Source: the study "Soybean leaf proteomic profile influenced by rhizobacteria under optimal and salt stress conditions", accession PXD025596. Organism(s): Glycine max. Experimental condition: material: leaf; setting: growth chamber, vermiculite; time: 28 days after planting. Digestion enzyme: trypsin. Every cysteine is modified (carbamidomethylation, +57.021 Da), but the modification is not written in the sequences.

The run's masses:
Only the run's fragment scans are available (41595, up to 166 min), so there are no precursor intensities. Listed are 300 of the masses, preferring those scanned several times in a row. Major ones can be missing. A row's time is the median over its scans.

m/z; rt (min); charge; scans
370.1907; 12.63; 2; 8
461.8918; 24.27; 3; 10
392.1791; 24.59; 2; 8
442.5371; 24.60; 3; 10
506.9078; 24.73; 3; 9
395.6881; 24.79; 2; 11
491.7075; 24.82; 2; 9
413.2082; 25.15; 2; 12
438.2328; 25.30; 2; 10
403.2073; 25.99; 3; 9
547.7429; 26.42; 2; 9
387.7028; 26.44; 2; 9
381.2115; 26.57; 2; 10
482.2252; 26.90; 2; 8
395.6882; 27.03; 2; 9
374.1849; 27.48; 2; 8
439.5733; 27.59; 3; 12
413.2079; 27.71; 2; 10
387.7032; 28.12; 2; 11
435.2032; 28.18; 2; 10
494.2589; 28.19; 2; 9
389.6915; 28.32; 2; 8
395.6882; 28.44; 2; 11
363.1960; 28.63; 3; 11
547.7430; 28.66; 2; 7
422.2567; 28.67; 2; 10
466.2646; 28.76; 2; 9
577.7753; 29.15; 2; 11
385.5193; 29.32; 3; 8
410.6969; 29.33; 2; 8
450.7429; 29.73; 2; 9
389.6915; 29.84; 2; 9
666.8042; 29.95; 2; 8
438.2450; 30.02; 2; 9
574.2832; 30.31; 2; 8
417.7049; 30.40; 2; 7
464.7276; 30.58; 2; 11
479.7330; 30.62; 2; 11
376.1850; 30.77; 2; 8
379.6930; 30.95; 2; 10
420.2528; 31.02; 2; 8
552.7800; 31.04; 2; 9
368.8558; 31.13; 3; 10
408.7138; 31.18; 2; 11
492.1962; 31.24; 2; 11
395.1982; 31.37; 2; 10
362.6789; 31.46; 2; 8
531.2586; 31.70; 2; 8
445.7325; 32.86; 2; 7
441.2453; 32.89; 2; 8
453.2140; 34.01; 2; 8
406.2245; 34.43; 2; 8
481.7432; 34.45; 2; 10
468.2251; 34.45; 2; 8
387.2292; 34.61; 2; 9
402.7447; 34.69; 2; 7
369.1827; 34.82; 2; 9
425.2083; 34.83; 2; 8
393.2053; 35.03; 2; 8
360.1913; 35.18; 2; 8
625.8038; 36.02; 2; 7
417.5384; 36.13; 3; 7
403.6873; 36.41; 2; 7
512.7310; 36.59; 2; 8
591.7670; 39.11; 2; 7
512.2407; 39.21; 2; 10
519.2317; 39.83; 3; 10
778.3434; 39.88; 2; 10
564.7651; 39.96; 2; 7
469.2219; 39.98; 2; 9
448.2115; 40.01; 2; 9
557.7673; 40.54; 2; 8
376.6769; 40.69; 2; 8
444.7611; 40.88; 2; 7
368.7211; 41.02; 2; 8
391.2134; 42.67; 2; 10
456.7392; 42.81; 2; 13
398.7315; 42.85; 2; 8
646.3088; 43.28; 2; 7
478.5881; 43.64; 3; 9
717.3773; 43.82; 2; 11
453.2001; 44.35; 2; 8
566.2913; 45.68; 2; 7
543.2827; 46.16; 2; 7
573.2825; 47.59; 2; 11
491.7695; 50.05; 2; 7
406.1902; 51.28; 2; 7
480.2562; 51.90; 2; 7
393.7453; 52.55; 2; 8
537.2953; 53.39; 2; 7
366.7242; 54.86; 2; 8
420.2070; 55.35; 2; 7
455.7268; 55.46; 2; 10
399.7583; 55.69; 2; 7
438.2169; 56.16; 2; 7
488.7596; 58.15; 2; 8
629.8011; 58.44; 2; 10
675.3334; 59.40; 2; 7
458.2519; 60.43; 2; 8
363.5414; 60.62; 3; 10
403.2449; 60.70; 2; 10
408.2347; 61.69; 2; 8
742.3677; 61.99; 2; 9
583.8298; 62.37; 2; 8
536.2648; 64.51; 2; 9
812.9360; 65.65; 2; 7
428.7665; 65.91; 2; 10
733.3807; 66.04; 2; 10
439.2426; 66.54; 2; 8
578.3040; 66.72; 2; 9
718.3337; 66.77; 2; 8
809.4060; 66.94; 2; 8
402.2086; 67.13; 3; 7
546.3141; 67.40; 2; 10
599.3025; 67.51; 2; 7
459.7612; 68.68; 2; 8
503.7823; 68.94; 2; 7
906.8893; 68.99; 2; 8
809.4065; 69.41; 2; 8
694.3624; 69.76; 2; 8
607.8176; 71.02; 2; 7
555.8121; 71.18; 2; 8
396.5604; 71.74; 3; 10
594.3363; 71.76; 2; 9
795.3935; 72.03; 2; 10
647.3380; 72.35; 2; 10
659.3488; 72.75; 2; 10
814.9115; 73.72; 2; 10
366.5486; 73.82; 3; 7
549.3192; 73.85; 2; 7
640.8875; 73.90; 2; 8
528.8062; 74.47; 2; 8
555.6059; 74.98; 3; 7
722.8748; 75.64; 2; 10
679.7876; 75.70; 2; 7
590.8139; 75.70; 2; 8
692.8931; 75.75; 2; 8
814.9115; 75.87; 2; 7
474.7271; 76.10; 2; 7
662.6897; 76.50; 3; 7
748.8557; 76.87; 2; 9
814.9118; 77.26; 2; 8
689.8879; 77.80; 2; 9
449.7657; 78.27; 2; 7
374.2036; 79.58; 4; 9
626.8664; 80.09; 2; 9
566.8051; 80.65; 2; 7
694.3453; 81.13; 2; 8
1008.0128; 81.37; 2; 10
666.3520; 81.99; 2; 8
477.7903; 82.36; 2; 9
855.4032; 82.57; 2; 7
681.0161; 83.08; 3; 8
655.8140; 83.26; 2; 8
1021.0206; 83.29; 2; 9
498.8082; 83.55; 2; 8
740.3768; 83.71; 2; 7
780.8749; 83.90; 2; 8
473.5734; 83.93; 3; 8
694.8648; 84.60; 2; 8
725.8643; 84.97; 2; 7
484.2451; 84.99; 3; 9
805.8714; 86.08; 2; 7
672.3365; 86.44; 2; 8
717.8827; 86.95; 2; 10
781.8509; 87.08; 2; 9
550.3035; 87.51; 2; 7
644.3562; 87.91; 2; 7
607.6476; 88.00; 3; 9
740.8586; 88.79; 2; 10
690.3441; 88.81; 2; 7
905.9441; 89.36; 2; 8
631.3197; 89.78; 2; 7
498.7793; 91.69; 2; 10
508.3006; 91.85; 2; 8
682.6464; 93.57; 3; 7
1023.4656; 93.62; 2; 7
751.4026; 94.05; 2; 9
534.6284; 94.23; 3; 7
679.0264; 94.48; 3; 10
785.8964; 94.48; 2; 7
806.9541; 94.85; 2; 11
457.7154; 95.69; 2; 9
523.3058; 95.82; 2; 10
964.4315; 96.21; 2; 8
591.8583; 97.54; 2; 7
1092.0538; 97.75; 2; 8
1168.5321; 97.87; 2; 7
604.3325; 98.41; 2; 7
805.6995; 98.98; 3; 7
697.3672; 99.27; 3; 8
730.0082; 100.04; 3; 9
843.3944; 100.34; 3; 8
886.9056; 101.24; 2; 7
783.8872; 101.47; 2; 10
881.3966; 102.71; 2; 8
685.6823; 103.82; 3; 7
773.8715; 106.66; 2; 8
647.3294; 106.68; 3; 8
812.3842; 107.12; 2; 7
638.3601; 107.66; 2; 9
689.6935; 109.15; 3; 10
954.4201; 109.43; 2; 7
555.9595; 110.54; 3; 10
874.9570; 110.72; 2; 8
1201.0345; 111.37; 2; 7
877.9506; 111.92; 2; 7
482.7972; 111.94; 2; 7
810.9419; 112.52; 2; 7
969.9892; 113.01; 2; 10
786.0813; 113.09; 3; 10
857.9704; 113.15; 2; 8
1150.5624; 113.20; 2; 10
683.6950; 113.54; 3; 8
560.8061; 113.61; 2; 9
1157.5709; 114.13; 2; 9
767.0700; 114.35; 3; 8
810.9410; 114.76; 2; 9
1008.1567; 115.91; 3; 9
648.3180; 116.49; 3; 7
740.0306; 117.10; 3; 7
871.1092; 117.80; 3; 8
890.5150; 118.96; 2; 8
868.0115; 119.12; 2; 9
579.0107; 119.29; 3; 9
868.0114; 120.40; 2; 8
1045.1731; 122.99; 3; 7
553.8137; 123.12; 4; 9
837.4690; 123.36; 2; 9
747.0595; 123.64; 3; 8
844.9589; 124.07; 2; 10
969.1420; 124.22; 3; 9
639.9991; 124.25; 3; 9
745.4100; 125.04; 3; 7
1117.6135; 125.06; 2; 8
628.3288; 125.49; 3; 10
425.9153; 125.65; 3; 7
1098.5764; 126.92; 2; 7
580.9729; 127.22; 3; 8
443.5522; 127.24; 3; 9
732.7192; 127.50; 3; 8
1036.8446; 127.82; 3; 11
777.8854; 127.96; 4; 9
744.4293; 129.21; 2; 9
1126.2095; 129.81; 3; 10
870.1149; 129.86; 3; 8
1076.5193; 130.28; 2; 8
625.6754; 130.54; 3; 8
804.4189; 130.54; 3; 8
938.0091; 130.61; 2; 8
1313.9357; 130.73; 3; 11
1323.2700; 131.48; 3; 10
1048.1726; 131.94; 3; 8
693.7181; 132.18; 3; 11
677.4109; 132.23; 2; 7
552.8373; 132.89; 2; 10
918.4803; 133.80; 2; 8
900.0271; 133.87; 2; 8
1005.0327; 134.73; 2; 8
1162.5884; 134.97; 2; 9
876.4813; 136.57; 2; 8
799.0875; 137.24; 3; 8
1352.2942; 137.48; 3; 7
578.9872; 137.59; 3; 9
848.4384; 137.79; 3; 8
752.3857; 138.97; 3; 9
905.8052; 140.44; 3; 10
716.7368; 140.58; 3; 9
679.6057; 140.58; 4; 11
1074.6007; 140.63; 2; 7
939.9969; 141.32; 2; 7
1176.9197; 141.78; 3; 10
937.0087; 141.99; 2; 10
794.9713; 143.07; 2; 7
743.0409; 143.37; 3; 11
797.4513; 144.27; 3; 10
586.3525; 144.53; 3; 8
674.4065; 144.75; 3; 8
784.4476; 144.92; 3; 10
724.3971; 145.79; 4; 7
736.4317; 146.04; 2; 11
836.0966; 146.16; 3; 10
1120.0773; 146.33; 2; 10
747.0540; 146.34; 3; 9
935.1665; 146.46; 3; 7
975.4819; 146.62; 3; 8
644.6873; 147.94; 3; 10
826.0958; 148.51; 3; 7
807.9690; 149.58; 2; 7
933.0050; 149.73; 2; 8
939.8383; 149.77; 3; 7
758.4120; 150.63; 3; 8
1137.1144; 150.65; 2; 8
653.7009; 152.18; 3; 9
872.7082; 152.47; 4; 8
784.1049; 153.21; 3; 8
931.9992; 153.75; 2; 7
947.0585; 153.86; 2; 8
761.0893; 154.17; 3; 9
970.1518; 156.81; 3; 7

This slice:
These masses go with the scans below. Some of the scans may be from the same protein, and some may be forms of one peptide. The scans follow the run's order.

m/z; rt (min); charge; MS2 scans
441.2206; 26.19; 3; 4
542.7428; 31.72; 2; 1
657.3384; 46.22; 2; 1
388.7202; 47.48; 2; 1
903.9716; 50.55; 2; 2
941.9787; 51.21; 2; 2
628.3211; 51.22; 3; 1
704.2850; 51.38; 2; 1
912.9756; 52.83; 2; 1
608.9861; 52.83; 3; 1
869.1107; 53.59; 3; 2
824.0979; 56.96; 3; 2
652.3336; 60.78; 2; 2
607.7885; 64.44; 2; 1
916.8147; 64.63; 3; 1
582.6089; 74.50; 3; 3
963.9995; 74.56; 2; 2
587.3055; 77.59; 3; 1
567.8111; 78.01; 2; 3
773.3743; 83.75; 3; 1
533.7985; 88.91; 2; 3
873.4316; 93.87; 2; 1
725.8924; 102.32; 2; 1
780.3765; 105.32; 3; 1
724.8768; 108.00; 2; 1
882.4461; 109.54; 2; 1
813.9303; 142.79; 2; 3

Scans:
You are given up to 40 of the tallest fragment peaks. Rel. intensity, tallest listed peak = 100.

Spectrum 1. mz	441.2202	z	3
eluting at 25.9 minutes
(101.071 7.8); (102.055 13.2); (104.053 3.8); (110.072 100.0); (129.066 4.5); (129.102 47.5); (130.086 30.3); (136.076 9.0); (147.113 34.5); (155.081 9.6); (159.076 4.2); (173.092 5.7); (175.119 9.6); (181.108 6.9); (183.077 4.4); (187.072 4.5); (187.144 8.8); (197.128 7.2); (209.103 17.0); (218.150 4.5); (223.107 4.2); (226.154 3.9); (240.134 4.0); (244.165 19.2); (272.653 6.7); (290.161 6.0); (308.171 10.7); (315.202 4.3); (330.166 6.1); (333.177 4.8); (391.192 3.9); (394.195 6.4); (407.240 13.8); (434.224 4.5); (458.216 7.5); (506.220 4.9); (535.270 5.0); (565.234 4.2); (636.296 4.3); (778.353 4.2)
Possible sequences:
  HAVVHDQTTGEK	confident, 99%
Assignments: {"110.072": "imm(H)", "129.102": "y1-H2O", "147.113": "y1", "130.086": "y1-NH3", "209.103": "b2", "407.240": "b4", "102.055": "imm(E)", "308.171": "b3", "101.071": "imm(Q)", "458.216": "y8²⁺", "181.108": "a2", "272.653": "b5²⁺", "394.195": "b7²⁺", "330.166": "b6²⁺", "290.161": "b3-H2O", "535.270": "y5", "333.177": "y3", "434.224": "y4", "187.072": "internal-GE", "159.076": "internal-TG", "778.353": "y7"}

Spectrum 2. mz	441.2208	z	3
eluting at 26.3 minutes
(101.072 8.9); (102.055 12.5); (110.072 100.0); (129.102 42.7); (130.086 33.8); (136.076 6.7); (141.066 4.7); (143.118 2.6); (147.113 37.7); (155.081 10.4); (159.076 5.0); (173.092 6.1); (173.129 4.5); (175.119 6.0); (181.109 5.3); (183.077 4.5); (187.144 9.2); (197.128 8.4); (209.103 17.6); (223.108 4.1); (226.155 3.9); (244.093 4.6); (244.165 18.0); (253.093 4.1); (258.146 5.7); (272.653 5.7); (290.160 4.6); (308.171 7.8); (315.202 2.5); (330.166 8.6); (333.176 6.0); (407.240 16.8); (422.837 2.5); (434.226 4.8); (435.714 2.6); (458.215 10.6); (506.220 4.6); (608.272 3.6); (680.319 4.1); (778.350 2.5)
Same precursor as scan 1 and at about the same time. Shared peaks include scan 1's b4, b5²⁺, b6²⁺, y1, y3, y4, y7 and y8²⁺.
Possible sequences:
  HAVVHDQTTGEK	confident, 99%
Assignments: {"110.072": "imm(H)", "129.102": "y1-H2O", "147.113": "y1", "130.086": "y1-NH3", "209.103": "b2", "407.240": "b4", "102.055": "imm(E)", "458.215": "y8²⁺", "101.072": "imm(Q)", "330.166": "b6²⁺", "308.171": "b3", "333.176": "y3", "258.146": "y2-H2O", "272.653": "b5²⁺", "181.109": "a2", "159.076": "internal-TG", "434.226": "y4", "141.066": "internal-TG-H2O", "290.160": "b3-H2O", "244.093": "internal-DQ", "253.093": "internal-HD", "435.714": "b8-H2O²⁺", "778.350": "y7"}

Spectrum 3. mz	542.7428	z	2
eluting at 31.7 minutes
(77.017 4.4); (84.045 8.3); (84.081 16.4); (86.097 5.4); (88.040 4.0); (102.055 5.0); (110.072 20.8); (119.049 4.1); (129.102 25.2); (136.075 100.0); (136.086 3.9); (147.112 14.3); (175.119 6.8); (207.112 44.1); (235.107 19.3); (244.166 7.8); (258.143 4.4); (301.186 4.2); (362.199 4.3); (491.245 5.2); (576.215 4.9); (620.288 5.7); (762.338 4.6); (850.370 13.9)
Possible sequences:
  YATEEESQK	confident, 99%
Assignments: {"136.075": "imm(Y)", "207.112": "a2", "129.102": "y1-H2O", "235.107": "b2", "84.081": "imm(K-NH3)", "147.112": "y1", "850.370": "y7", "84.045": "imm(E-H2O)", "620.288": "y5", "491.245": "y4", "102.055": "imm(E)", "258.143": "y2-NH3", "362.199": "y3"}

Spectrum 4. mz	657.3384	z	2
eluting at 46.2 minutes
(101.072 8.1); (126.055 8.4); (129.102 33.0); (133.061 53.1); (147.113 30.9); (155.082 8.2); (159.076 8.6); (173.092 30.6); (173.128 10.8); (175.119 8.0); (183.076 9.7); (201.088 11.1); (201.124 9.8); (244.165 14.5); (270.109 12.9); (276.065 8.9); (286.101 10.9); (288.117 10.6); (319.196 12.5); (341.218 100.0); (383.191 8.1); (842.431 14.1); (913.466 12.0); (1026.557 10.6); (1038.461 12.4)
Possible sequences:
  EASLAGSQTQPPK	confident, 99%
Assignments: {"341.218": "y3", "129.102": "y1-H2O", "147.113": "y1", "173.092": "a2", "244.165": "y2", "842.431": "y8", "270.109": "b3-H2O", "913.466": "y9", "201.088": "b2", "173.128": "internal-SL-CO", "1026.557": "y10", "288.117": "b3", "201.124": "internal-SL", "183.076": "b2-H2O", "159.076": "internal-AS", "383.191": "b4-H2O", "101.072": "imm(Q)"}

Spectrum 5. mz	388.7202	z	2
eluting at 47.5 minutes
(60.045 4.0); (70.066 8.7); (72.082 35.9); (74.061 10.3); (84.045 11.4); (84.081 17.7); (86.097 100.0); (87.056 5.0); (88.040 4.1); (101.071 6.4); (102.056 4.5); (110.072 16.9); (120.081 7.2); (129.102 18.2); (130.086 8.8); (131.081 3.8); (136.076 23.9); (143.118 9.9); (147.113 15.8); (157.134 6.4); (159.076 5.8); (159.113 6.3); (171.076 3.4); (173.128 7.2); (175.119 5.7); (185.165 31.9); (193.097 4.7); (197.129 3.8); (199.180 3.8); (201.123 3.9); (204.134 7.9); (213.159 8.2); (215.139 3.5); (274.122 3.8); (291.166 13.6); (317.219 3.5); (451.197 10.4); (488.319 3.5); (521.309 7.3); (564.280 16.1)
Possible sequences:
  LVLCSGK	confident, 99%
Assignments: {"86.097": "imm(L/I)", "72.082": "imm(V)", "185.165": "a2", "129.102": "y1-H2O", "84.081": "imm(K-NH3)", "564.280": "y5", "147.113": "y1", "291.166": "y3", "451.197": "y4", "130.086": "y1-NH3", "213.159": "b2", "204.134": "y2", "60.045": "imm(S)", "274.122": "internal-LC"}

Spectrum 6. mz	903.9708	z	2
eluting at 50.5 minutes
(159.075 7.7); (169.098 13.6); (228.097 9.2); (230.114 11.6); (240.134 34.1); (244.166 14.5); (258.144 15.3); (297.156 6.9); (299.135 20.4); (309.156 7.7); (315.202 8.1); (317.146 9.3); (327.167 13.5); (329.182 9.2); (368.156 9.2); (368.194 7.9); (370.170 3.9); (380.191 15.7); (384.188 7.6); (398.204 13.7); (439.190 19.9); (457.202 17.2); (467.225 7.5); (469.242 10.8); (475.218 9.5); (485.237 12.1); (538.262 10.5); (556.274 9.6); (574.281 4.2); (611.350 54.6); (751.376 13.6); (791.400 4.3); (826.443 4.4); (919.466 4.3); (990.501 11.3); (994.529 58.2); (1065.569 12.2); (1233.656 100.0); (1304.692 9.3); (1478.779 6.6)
Possible sequences:
  VSAASSAPAAPASQPAQAPK	confident, 99%
Assignments: {"1233.656": "y13", "994.529": "y10", "611.350": "y6", "240.134": "b3-H2O", "258.144": "b3", "244.166": "y2", "398.204": "b5-H2O", "169.098": "b2-H2O", "327.167": "internal-SAPA", "1065.569": "y11", "485.237": "b6-H2O", "230.114": "internal-SAA", "556.274": "b7-H2O", "1304.692": "y14", "317.146": "internal-SAAS", "329.182": "b4", "315.202": "y3", "368.194": "internal-PAQA", "159.075": "internal-SA", "384.188": "internal-PASQ", "297.156": "internal-QPA", "826.443": "y8", "574.281": "b7"}

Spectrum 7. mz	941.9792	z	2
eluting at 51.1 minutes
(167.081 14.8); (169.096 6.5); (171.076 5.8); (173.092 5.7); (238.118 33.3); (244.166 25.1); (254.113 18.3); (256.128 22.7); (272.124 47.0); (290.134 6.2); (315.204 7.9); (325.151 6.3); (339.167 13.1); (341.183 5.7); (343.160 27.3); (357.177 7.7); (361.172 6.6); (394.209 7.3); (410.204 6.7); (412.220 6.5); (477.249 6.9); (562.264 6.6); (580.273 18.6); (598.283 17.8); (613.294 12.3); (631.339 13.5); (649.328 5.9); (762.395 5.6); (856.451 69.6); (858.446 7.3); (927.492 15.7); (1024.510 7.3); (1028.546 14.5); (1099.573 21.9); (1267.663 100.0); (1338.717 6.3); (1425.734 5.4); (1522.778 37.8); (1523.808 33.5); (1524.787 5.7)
Possible sequences:
  TSTAPSAPAATAPQSTQAPK	confident, 99%
Assignments: {"1267.663": "y13", "856.451": "y8", "272.124": "b3-H2O", "1522.778": "y16", "238.118": "internal-APS-H2O", "343.160": "b4-H2O", "244.166": "y2", "256.128": "internal-APS", "1099.573": "y11", "598.283": "b7-H2O", "927.492": "y9", "1028.546": "y10", "631.339": "y6", "613.294": "internal-PQSTQA", "315.204": "y3", "357.177": "internal-STAP", "361.172": "b4", "412.220": "internal-PAATA", "169.096": "internal-AP", "1338.717": "y14", "290.134": "b3", "171.076": "b2-H2O", "341.183": "internal-PAAT", "173.092": "internal-TA", "1425.734": "y15"}

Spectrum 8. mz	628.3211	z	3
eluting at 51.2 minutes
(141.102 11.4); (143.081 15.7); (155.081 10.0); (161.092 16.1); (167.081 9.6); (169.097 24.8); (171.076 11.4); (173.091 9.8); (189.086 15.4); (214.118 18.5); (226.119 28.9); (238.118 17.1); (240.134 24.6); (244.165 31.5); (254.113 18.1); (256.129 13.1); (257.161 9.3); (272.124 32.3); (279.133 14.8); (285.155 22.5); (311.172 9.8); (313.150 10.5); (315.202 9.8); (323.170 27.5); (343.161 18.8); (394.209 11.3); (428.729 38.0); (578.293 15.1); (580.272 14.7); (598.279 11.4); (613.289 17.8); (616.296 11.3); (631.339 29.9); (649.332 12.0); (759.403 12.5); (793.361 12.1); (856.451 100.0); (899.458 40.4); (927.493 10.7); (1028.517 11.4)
The same neutral mass as scan 7, at another charge and at about the same time. Shared peaks include scan 7's y2, y3, y6, y8 and y9.
Possible sequences:
  TSTAPSAPAATAPQSTQAPK	fairly confident, 90%
Assignments: {"856.451": "y8", "428.729": "y8²⁺", "272.124": "b3-H2O", "244.165": "y2", "631.339": "y6", "226.119": "internal-PQ", "169.097": "internal-AP", "240.134": "internal-APA", "343.161": "b4-H2O", "613.289": "internal-PQSTQA", "238.118": "internal-APS-H2O", "161.092": "a2", "143.081": "internal-AA", "189.086": "b2", "256.129": "internal-APS", "759.403": "y7", "171.076": "b2-H2O", "141.102": "internal-AP-CO", "598.279": "b7-H2O", "616.296": "b7", "927.493": "y9", "313.150": "internal-PQS", "155.081": "internal-TA-H2O", "173.091": "internal-TA", "311.172": "internal-APAA", "315.202": "y3"}

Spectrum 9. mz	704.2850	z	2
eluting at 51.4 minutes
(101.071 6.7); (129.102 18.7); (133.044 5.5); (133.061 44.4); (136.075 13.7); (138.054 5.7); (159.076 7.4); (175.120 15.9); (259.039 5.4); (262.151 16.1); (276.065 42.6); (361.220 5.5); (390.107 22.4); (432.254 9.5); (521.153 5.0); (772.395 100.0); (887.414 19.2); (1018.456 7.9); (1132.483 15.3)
Possible sequences:
  DCNMDPNEAVSR	confident, 99%
Assignments: {"772.395": "y7", "276.065": "b2", "390.107": "b3", "887.414": "y8", "262.151": "y2", "175.120": "y1", "1132.483": "y10", "432.254": "y4", "1018.456": "y9", "361.220": "y3", "133.044": "imm(C(cam))", "521.153": "b4"}

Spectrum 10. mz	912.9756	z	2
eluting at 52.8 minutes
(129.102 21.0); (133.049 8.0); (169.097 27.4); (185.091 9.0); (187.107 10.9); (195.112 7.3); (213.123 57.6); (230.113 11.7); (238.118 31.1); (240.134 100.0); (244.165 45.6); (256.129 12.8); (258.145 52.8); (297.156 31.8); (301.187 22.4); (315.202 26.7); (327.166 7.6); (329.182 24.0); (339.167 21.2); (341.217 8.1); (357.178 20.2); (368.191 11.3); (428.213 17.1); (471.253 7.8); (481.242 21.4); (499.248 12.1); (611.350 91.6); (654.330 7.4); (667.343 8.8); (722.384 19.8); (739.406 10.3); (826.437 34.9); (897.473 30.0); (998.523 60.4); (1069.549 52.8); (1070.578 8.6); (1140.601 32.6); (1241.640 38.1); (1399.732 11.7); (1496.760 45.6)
Possible sequences:
  VSAAPSATAATASQPAQAPK	confident, 99%
Assignments: {"240.134": "b3-H2O", "611.350": "y6", "998.523": "y10", "258.145": "b3", "1069.549": "y11", "244.165": "y2", "1496.760": "y16", "1241.640": "y13", "826.437": "y8", "1140.601": "y12", "297.156": "internal-QPA", "238.118": "internal-APS-H2O", "897.473": "y9", "169.097": "b2-H2O", "315.202": "y3", "329.182": "b4", "301.187": "a4", "129.102": "y1-H2O", "357.178": "internal-PSAT", "722.384": "y7-NH3", "428.213": "internal-PSATA", "256.129": "internal-APS", "499.248": "internal-PSATAA", "230.113": "internal-SAA", "1399.732": "y15", "368.191": "internal-PAQA", "187.107": "b2", "739.406": "y7", "185.091": "internal-PS", "667.343": "b8-H2O", "327.166": "internal-SAAP"}

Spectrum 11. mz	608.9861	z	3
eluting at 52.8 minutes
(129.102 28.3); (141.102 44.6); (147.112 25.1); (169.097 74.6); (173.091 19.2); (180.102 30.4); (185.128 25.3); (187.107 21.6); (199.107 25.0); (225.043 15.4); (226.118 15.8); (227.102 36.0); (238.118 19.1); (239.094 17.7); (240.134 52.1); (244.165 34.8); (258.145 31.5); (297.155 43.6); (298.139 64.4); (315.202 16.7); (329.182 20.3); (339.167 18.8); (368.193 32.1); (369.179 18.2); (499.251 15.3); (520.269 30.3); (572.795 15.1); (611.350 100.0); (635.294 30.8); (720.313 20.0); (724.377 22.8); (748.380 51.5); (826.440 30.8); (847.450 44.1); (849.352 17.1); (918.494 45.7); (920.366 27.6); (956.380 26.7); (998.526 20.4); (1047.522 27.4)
Same neutral mass as scan 10, at another charge and at about the same time. The peaks in common include that scan's b2, b3, b4, y2, y3, y6, y8 and y10.
Possible sequences:
  VSAAPSATAATASQPAQAPK	fairly confident, 90%
Assignments: {"611.350": "y6", "169.097": "b2-H2O", "240.134": "b3-H2O", "297.155": "internal-QPA", "244.165": "y2", "368.193": "internal-PAQA", "258.145": "b3", "826.440": "y8", "129.102": "y1-H2O", "147.112": "y1", "187.107": "b2", "998.526": "y10", "329.182": "b4", "315.202": "y3", "499.251": "internal-PSATAA"}

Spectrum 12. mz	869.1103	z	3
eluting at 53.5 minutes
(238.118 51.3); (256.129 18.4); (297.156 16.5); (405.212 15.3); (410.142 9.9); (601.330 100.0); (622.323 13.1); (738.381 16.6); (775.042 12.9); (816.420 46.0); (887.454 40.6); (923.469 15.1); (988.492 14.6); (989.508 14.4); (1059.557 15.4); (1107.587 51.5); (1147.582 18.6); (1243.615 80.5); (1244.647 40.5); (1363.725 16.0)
Possible sequences:
  LAQGPGEKPSAAPSAPSATASQPAQASK	fairly confident, 90%
Assignments: {"601.330": "y6", "1243.615": "y13", "1107.587": "b12", "238.118": "internal-PSA-H2O", "816.420": "y8", "887.454": "y9", "256.129": "internal-PSA", "297.156": "internal-QPA", "1059.557": "y11", "988.492": "y10", "622.323": "y13²⁺"}

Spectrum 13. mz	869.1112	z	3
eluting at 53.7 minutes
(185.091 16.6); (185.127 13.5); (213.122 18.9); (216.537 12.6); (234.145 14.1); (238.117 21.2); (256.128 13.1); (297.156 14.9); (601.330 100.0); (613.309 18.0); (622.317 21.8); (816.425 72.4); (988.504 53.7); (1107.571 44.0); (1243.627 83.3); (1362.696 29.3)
Same precursor as scan 12 and at about the same time. Recurring here: scan 12's b12, y6, y8, y10, y13 and y13²⁺.
Possible sequences:
  LAQGPGEKPSAAPSAPSATASQPAQASK	fairly confident, 90%
Assignments: {"601.330": "y6", "1243.627": "y13", "816.425": "y8", "988.504": "y10", "1107.571": "b12", "1362.696": "b15", "622.317": "y13²⁺", "238.117": "internal-PSA-H2O", "613.309": "y13-H2O²⁺", "185.091": "internal-PS", "297.156": "internal-QPA", "234.145": "y2", "185.127": "b2", "256.128": "internal-PSA"}

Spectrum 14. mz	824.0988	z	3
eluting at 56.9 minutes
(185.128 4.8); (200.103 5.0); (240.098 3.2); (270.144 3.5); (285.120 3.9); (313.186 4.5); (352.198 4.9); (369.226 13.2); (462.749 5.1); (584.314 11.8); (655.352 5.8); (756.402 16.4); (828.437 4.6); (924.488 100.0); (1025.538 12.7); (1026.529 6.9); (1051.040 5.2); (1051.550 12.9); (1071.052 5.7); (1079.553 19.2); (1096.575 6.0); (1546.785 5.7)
Possible sequences:
  LAQGPGERPPAAQTATPATASQPPR	fairly confident, 90%
Assignments: {"924.488": "y9", "1079.553": "y22²⁺", "756.402": "y7", "369.226": "y3", "1051.550": "y21²⁺ M+1", "1025.538": "y10", "584.314": "y5", "1096.575": "y11", "655.352": "y6", "1546.785": "b16", "1071.052": "y22-NH3²⁺", "1051.040": "y21²⁺", "462.749": "y9²⁺", "200.103": "internal-AQ", "352.198": "b4-H2O", "185.128": "b2", "313.186": "b3", "270.144": "internal-ATP"}

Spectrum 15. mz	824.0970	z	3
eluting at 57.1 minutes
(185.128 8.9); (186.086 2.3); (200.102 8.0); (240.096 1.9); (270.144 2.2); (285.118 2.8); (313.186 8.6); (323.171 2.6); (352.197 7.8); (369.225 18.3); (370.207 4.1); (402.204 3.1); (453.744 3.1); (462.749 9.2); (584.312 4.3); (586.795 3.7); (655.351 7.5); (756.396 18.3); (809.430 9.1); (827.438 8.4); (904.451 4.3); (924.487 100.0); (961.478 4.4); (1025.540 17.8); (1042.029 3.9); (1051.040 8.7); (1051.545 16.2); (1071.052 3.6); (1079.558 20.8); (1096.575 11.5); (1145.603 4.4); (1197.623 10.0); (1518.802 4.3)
Same precursor as scan 14 and at about the same time. The peaks in common include that scan's y6, y7, y9, y9²⁺, y10, y11, y21²⁺ and y22²⁺.
Possible sequences:
  LAQGPGERPPAAQTATPATASQPPR	confident, 99%
Assignments: {"924.487": "y9", "1079.558": "y22²⁺", "756.396": "y7", "369.225": "y3", "1025.540": "y10", "1051.545": "b22²⁺", "1096.575": "y11", "1197.623": "y12", "462.749": "y9²⁺", "809.430": "b8", "185.128": "b2", "1051.040": "y21²⁺", "313.186": "b3", "827.438": "y8", "200.102": "internal-AQ", "352.197": "b4-H2O", "655.351": "y6", "1145.603": "b12", "584.312": "y5", "370.207": "b4", "1042.029": "y21-H2O²⁺", "1071.052": "y22-NH3²⁺", "453.744": "b9²⁺", "323.171": "internal-QPP", "186.086": "internal-QG", "270.144": "internal-ATP"}

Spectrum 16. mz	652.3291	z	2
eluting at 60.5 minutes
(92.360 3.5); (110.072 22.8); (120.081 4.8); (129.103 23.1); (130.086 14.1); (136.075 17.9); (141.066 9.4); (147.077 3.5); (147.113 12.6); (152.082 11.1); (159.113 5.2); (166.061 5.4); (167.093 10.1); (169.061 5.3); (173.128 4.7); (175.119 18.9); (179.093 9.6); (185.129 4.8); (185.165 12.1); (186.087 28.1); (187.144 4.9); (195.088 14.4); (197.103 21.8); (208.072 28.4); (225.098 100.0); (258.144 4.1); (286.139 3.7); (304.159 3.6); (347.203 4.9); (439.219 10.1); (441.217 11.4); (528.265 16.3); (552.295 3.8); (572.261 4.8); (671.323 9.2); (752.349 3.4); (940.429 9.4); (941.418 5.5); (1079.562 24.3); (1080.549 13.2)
Possible sequences:
  SHPSTLEIYEK	fairly confident, 90%
Assignments: {"225.098": "b2", "1079.562": "y9", "129.103": "y1-H2O", "110.072": "imm(H)", "197.103": "a2", "136.075": "imm(Y)", "528.265": "internal-PSTLE", "130.086": "y1-NH3", "147.113": "y1", "439.219": "y3", "258.144": "y2-H2O", "286.139": "internal-PST"}

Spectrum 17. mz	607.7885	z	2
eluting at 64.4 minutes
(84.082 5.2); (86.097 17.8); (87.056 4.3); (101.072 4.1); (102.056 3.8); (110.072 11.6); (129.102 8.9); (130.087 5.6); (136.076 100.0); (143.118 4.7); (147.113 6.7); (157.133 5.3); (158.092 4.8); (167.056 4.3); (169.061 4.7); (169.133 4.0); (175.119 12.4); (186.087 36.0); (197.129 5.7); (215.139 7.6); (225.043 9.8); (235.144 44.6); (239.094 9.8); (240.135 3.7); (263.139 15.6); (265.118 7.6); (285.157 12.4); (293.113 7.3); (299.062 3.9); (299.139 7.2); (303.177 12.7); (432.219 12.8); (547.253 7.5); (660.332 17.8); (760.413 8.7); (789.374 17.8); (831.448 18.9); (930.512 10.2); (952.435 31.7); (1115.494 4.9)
Possible sequences:
  VYYELDEQR	confident, 99%
Assignments: {"136.076": "imm(Y)", "235.144": "a2", "952.435": "y7", "660.332": "y5", "789.374": "y6", "86.097": "imm(L/I)", "263.139": "b2", "432.219": "y3", "303.177": "y2", "175.119": "y1", "265.118": "y4-H2O²⁺", "293.113": "internal-YE", "1115.494": "y8", "158.092": "y1-NH3", "101.072": "imm(Q)", "102.056": "imm(E)"}

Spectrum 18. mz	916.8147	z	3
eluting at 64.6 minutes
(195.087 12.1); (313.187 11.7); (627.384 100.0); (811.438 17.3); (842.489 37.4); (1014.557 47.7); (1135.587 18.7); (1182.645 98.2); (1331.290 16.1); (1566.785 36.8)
Possible sequences:
  LAQGPGERPSAAQTTTPATASQPAQALK	tentative, 60%
Assignments: {"627.384": "y6", "1182.645": "y12", "1014.557": "y10", "1566.785": "b16", "1135.587": "b12", "313.187": "b3"}

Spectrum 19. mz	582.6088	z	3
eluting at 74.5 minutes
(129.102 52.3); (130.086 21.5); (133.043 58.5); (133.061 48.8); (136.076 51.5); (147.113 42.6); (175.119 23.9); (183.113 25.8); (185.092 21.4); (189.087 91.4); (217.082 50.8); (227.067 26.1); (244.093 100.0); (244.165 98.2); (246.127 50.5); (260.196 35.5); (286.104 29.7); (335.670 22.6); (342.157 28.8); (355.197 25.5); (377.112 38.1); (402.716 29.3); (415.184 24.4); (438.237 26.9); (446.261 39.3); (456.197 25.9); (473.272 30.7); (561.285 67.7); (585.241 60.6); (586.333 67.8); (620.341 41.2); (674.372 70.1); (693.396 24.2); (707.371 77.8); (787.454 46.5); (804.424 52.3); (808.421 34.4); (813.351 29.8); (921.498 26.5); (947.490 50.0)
Possible sequences:
  FGHNEIDEPSFTQPK	confident, 99%
Assignments: {"244.165": "y2", "707.371": "y6", "585.241": "b5", "129.102": "y1-H2O", "804.424": "y7", "147.113": "y1", "620.341": "y5", "473.272": "y4", "813.351": "b7", "402.716": "y7²⁺", "342.157": "b3", "456.197": "b4", "355.197": "y3-NH3", "130.086": "y1-NH3"}

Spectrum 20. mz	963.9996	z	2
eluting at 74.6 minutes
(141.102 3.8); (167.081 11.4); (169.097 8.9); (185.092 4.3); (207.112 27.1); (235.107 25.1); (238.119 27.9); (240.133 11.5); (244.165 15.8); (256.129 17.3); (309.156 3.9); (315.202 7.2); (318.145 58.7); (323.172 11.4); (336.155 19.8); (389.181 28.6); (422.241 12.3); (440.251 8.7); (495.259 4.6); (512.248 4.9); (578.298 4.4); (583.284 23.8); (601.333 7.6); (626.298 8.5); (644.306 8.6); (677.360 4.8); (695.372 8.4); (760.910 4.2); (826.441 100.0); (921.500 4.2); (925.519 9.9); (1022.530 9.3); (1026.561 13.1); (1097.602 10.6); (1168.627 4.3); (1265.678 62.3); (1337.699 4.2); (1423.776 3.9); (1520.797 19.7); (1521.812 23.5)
Possible sequences:
  SFTAPSAPAATVPQSAQAPK	confident, 99%
Assignments: {"826.441": "y8", "1265.678": "y13", "318.145": "b3-H2O", "389.181": "b4-H2O", "238.119": "internal-APS-H2O", "207.112": "a2", "235.107": "b2", "583.284": "internal-PQSAQA", "1521.812": "y16 M+1", "336.155": "b3", "1520.797": "y16", "256.129": "internal-APS", "244.165": "y2", "1026.561": "y10", "240.133": "internal-APA", "167.081": "internal-PS-H2O", "1097.602": "y11", "925.519": "y9", "169.097": "internal-AP", "440.251": "internal-PAATV", "644.306": "b7-H2O", "601.333": "y6", "315.202": "y3", "512.248": "internal-PQSAQ", "495.259": "internal-PSAPAA", "185.092": "internal-PS", "1168.627": "y12", "760.910": "y16²⁺", "1423.776": "y15", "141.102": "internal-AP-CO"}

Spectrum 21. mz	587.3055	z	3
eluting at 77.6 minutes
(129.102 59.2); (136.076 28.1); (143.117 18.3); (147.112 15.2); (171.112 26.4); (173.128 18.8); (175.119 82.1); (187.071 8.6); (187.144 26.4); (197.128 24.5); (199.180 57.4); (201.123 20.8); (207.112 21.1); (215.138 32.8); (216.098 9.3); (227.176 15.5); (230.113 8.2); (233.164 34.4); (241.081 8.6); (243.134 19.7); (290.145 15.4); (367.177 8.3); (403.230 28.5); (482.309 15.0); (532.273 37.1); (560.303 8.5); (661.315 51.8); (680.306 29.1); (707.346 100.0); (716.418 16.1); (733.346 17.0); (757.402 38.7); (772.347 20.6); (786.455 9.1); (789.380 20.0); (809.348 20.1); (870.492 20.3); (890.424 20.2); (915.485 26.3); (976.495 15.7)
Possible sequences:
  KLLESGELTQEEIDR	confident, 99%
Assignments: {"175.119": "y1", "661.315": "y5", "757.402": "b7", "532.273": "y4", "403.230": "y3", "772.347": "y6-NH3", "870.492": "b8", "890.424": "y7", "789.380": "y6", "290.145": "y2"}

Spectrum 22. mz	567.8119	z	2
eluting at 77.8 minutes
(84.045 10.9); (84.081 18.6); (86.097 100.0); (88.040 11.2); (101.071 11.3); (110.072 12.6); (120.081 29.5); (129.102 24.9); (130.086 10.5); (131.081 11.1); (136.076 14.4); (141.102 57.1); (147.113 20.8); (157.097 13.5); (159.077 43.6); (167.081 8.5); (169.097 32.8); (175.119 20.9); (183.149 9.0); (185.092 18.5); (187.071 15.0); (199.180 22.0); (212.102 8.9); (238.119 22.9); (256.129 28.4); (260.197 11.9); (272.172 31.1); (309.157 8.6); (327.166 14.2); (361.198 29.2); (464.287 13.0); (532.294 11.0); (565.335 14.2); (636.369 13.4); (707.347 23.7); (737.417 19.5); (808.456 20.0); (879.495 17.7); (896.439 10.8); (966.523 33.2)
Possible sequences:
  APSAATATGFLK	confident, 99%
Assignments: {"86.097": "imm(L/I)", "141.102": "a2", "159.077": "internal-SA", "966.523": "y10", "169.097": "b2", "120.081": "imm(F)", "256.129": "b3", "129.102": "y1-H2O", "238.119": "b3-H2O", "147.113": "y1", "808.456": "y8", "737.417": "y7", "84.081": "imm(K-NH3)", "185.092": "internal-PS", "879.495": "y9", "327.166": "b4", "565.335": "y5", "157.097": "internal-PS-CO", "636.369": "y6", "464.287": "y4", "260.197": "y2", "131.081": "internal-SA-CO", "532.294": "y11²⁺", "130.086": "y1-NH3", "309.157": "b4-H2O", "167.081": "internal-PS-H2O"}

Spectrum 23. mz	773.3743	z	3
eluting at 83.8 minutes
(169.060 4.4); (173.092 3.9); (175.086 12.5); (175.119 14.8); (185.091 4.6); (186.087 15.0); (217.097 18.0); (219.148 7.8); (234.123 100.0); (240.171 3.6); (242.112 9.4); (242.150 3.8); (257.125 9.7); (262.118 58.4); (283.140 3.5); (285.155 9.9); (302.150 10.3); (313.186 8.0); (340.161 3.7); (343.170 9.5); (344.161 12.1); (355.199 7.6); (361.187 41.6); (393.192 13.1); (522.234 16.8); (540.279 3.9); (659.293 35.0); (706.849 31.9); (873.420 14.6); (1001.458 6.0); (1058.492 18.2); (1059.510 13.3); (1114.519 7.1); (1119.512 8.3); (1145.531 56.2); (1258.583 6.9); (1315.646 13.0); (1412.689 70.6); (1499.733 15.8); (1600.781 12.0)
Possible sequences:
  NFVGQATTSPGISGQTIHESMR	confident, 99%
Assignments: {"234.123": "a2", "1412.689": "y13", "262.118": "b2", "1145.531": "y10", "361.187": "b3", "659.293": "y5", "706.849": "y13²⁺", "1058.492": "y9", "522.234": "y4", "1499.733": "y14", "186.087": "internal-GQ", "175.119": "y1", "873.420": "y7", "393.192": "y3", "1315.646": "y12", "344.161": "b3-NH3", "1600.781": "y15", "285.155": "internal-VGQ", "257.125": "internal-GQA", "242.112": "internal-SPG", "355.199": "internal-SPGI", "185.091": "internal-SP", "540.279": "internal-PGISGQ", "173.092": "internal-AT"}

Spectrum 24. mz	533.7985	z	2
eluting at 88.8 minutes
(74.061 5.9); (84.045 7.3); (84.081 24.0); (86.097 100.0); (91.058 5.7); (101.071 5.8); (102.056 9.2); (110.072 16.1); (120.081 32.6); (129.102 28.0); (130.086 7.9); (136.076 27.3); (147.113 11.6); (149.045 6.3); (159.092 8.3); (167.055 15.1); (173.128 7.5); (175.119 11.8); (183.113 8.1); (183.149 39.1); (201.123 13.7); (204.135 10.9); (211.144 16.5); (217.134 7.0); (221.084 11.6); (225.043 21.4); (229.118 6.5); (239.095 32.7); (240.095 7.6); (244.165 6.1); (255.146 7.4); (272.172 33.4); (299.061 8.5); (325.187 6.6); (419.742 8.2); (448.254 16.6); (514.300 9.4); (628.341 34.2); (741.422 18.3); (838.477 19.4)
Possible sequences:
  LDPLNLEPR	confident, 99%
Assignments: {"86.097": "imm(L/I)", "628.341": "y5", "272.172": "y2", "838.477": "y7", "741.422": "y6", "201.123": "a2", "175.119": "y1", "514.300": "y4", "102.056": "imm(E)", "419.742": "y7²⁺", "255.146": "y2-NH3", "84.045": "imm(E-H2O)", "325.187": "internal-PLN", "229.118": "b2"}

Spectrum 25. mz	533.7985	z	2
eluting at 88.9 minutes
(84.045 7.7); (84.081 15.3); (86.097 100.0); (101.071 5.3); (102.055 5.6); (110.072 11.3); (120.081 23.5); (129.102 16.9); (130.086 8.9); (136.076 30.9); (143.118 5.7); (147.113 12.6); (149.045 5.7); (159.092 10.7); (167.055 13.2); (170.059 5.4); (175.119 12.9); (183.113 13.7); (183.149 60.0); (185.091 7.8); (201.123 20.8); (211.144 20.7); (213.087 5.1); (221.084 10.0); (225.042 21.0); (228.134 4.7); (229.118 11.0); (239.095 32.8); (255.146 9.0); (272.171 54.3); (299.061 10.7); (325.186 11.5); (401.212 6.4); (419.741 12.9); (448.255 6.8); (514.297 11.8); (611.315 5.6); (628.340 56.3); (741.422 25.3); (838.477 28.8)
The same precursor as scan 24 and at about the same time. Recurring here: scan 24's b2, y1, y2, y4, y5, y6, y7 and y7²⁺.
Possible sequences:
  LDPLNLEPR	confident, 99%
Assignments: {"86.097": "imm(L/I)", "183.149": "internal-PL-CO", "628.340": "y5", "272.171": "y2", "838.477": "y7", "741.422": "y6", "201.123": "a2", "211.144": "internal-PL", "419.741": "y7²⁺", "175.119": "y1", "514.297": "y4", "325.186": "internal-PLN", "229.118": "b2", "255.146": "y2-NH3", "185.091": "internal-DP-CO", "84.045": "imm(E-H2O)", "401.212": "y3", "102.055": "imm(E)", "611.315": "y5-NH3", "213.087": "internal-DP", "228.134": "internal-LN"}

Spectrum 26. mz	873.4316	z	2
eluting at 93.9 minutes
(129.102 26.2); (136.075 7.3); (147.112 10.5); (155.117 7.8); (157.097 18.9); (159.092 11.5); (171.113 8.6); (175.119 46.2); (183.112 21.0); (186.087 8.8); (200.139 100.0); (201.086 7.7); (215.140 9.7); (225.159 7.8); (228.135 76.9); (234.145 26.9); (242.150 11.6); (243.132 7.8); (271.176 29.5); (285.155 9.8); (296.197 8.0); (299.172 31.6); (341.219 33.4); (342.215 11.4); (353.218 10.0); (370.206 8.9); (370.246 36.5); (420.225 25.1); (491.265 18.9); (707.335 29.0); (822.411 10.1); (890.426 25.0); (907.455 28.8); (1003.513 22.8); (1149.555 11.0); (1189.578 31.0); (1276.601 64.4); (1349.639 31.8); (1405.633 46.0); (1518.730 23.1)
Possible sequences:
  NLLESGELTQEEIDR	confident, 99%
Assignments: {"200.139": "a2", "228.135": "b2", "1276.601": "y11", "175.119": "y1", "1405.633": "y12", "341.219": "b3", "1189.578": "y10", "890.426": "y7", "1518.730": "y13", "1003.513": "y8", "215.140": "internal-LT", "243.132": "internal-LE"}
Likely interfering peptide: VGAGLAENQSLSEAWSK, 2+, precursor 873.93. Ions: y1 147.112, b2 157.097, y2 234.145, b4 285.155, y3 420.225, y4 491.265, y6 707.335, y8 907.455, y10 1149.555, y12 1349.639

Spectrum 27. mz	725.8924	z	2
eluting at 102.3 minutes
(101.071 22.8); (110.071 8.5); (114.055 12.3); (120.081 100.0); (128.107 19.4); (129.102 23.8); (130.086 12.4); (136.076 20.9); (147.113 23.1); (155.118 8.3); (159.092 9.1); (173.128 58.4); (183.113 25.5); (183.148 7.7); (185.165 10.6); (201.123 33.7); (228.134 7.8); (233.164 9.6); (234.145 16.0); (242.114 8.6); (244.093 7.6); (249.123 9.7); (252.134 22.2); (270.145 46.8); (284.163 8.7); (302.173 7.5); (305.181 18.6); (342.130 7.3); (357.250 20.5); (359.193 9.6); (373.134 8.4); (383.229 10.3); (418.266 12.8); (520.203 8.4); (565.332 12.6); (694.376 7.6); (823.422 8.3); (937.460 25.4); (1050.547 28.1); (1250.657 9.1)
Possible sequences:
  VTSILNEEFLASK	confident, 99%
Assignments: {"120.081": "imm(F)", "173.128": "a2", "270.145": "b3-H2O", "201.123": "b2", "1050.547": "y9", "183.113": "b2-H2O", "937.460": "y8", "129.102": "y1-H2O", "147.113": "y1", "305.181": "y3", "234.145": "y2", "418.266": "y4", "565.332": "y5", "130.086": "y1-NH3", "383.229": "b4-H2O", "1250.657": "y11", "373.134": "internal-NEE", "520.203": "internal-NEEF", "823.422": "y7", "228.134": "internal-LN", "694.376": "y6", "244.093": "internal-NE", "302.173": "internal-TSI"}

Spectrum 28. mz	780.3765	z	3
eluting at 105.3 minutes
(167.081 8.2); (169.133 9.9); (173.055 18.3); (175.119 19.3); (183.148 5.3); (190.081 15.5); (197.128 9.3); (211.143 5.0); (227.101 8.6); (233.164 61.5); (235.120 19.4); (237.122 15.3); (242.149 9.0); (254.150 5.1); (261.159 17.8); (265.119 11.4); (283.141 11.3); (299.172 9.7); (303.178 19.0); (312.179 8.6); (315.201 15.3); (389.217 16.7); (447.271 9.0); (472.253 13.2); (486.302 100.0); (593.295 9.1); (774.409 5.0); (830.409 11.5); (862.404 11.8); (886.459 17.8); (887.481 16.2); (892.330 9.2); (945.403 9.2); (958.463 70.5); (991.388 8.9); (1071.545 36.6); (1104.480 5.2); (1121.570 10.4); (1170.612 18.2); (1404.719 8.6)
Possible sequences:
  FLQMADDNPHVIPEMDPTLR	fairly confident, 90%
Assignments: {"486.302": "y4", "958.463": "y8", "233.164": "a2", "1071.545": "y9", "235.120": "internal-PH", "175.119": "y1", "1170.612": "y10", "261.159": "b2", "389.217": "b3", "242.149": "internal-LQ", "447.271": "internal-PHVI", "227.101": "internal-PE", "1404.719": "y12", "183.148": "internal-IP-CO", "211.143": "internal-IP"}

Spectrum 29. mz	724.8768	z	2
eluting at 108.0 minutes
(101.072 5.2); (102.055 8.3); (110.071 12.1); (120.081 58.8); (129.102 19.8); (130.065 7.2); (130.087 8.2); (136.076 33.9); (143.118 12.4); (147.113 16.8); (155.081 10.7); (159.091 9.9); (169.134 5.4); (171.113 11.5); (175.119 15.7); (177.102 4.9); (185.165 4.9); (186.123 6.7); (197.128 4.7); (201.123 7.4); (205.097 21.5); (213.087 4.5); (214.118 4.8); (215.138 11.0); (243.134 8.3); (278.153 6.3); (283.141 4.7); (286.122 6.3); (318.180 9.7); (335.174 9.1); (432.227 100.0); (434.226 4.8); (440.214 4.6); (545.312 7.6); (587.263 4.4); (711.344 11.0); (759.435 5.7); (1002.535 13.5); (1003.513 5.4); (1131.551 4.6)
Possible sequences:
  FGLEGGETLIPGMK	confident, 99%
Assignments: {"432.227": "y4", "120.081": "imm(F)", "205.097": "b2", "129.102": "y1-H2O", "147.113": "y1", "1002.535": "y10", "143.118": "internal-GL-CO", "171.113": "internal-GL", "215.138": "internal-TL", "155.081": "internal-PG", "318.180": "b3", "335.174": "y3", "243.134": "internal-LE", "102.055": "imm(E)", "130.087": "y1-NH3", "545.312": "y5", "278.153": "y2", "286.122": "internal-PGM", "759.435": "y7", "177.102": "a2", "197.128": "internal-TL-H2O"}

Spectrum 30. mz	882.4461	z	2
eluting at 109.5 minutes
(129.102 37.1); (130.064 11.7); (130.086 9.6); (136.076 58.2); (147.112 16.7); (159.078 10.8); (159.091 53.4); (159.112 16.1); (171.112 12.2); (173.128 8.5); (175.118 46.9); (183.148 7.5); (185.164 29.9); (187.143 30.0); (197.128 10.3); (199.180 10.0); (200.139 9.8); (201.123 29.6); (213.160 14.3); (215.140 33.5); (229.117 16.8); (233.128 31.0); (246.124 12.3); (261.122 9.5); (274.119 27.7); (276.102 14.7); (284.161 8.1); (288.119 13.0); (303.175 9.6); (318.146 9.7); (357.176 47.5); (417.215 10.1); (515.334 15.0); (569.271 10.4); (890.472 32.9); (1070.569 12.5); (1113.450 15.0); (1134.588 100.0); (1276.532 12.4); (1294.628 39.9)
Possible sequences:
  VEQLCPFPYDLVQR	confident, 99%
Assignments: {"1134.588": "y9", "136.076": "imm(Y)", "357.176": "b3", "175.118": "y1", "1294.628": "y10", "890.472": "y7", "233.128": "internal-PY-CO", "185.164": "internal-LV-CO", "201.123": "a2", "274.119": "internal-LC", "229.117": "b2", "515.334": "y4", "213.160": "internal-LV", "303.175": "y2", "261.122": "internal-PY"}

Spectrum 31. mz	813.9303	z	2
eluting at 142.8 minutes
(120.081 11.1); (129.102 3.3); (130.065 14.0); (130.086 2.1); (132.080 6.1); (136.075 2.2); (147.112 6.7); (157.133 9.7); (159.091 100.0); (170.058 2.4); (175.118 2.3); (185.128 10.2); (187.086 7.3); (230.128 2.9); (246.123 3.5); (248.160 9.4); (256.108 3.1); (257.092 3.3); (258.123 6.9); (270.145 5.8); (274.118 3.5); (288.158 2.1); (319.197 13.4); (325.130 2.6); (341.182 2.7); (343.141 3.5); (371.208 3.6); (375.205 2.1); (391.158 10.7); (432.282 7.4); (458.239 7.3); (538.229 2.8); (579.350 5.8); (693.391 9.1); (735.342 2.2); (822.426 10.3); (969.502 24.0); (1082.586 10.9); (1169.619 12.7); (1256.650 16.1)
Possible sequences:
  LAWSSLFENFLATK	confident, 99%
Assignments: {"159.091": "imm(W)", "969.502": "y8", "1256.650": "y11", "319.197": "y3", "1169.619": "y10", "120.081": "imm(F)", "1082.586": "y9", "391.158": "internal-FEN", "822.426": "y7", "185.128": "b2", "157.133": "a2", "248.160": "y2", "693.391": "y6", "432.282": "y4", "458.239": "b4", "258.123": "internal-AW", "147.112": "y1", "579.350": "y5", "371.208": "b3", "246.123": "internal-WS-CO", "274.118": "internal-WS", "129.102": "y1-H2O", "256.108": "internal-WS-H2O", "230.128": "internal-AW-CO", "538.229": "internal-FENF", "130.086": "y1-NH3", "375.205": "internal-NFL"}

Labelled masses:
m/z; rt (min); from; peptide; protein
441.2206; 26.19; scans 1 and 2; HAVVHDQTTGEK; 2-oxoglutarate dehydrogenase, mitochondrial (K7MVB9)
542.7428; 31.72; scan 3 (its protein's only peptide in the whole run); YATEEESQK; RRM domain-containing protein (C6SVN2) (rests on one peptide)
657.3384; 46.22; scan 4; EASLAGSQTQPPK; GBF-interacting protein 1 N-terminal domain-containing protein (I1KSL3)
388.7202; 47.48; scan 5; LVLCSGK; 2-oxoglutarate dehydrogenase, mitochondrial (K7MVB9)
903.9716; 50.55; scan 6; VSAASSAPAAPASQPAQAPK; a variant or close relative of Ribosomal protein L19 (C6T4I7)
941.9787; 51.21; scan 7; TSTAPSAPAATAPQSTQAPK; a variant or close relative of Ribosomal protein L19 (C6T4I7)
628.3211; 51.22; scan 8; TSTAPSAPAATAPQSTQAPK; a variant or close relative of Ribosomal protein L19 (C6T4I7)
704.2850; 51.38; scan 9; DCNMDPNEAVSR; GBF-interacting protein 1 N-terminal domain-containing protein (I1KSL3)
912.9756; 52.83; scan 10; VSAAPSATAATASQPAQAPK; Ribosomal protein L19 (C6T4I7)
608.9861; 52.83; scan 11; VSAAPSATAATASQPAQAPK; Ribosomal protein L19 (C6T4I7)
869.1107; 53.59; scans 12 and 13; LAQGPGEKPSAAPSAPSATASQPAQASK; a variant or close relative of Ribosomal protein L19 (C6T4I7)
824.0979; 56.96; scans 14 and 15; LAQGPGERPPAAQTATPATASQPPR; a variant or close relative of Ribosomal protein L19 (C6T4I7)
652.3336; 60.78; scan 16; SHPSTLEIYEK; 2-oxoglutarate dehydrogenase, mitochondrial (K7MVB9)
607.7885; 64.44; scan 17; VYYELDEQR; a variant or close relative of 2-oxoglutarate dehydrogenase, mitochondrial (K7MVB9)
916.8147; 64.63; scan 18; LAQGPGERPSAAQTTTPATASQPAQALK (uncertain); a variant or close relative of Ribosomal protein L19 (C6T4I7), if the peptide is right
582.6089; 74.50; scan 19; FGHNEIDEPSFTQPK; 2-oxoglutarate dehydrogenase, mitochondrial (K7MVB9)
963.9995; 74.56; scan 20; SFTAPSAPAATVPQSAQAPK; a variant or close relative of Ribosomal protein L19 (C6T4I7)
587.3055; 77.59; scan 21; KLLESGELTQEEIDR; 2-oxoglutarate dehydrogenase, mitochondrial (K7MVB9)
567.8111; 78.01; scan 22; APSAATATGFLK; 2-oxoglutarate dehydrogenase, mitochondrial (K7MVB9)
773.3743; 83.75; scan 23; NFVGQATTSPGISGQTIHESMR; 2-oxoglutarate dehydrogenase, mitochondrial (K7MVB9)
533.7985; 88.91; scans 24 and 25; LDPLNLEPR; 2-oxoglutarate dehydrogenase, mitochondrial (K7MVB9)
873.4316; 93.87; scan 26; NLLESGELTQEEIDR; a variant or close relative of 2-oxoglutarate dehydrogenase, mitochondrial (K7MVB9)
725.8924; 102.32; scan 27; VTSILNEEFLASK; 2-oxoglutarate dehydrogenase, mitochondrial (K7MVB9)
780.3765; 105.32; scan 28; FLQMADDNPHVIPEMDPTLR; 2-oxoglutarate dehydrogenase, mitochondrial (K7MVB9)
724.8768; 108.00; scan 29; FGLEGGETLIPGMK; 2-oxoglutarate dehydrogenase, mitochondrial (K7MVB9)
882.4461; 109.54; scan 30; VEQLCPFPYDLVQR; 2-oxoglutarate dehydrogenase, mitochondrial (K7MVB9)
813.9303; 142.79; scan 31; LAWSSLFENFLATK; 2-oxoglutarate dehydrogenase, mitochondrial (K7MVB9)

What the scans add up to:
- Scans 1, 2, 5, 16, 17, 19, 21, 22, 23, 24, 25, 26, 27, 28, 29, 30 and 31: 15 peptides of 2-oxoglutarate dehydrogenase, mitochondrial (LOC100781680, K7MVB9) or of its close relatives.
- Scans 4 and 9: 2 peptides of GBF-interacting protein 1 N-terminal domain-containing protein (LOC100803908, I1KSL3). These scans cover residues 42-53 and 815-827 of its 837 residues.
- Scans 6, 7, 8, 10, 11, 12, 13, 14, 15 and 20: 6 peptides of Ribosomal protein L19 (LOC100527501, C6T4I7) or of its close relatives. Scan 18 may belong here too.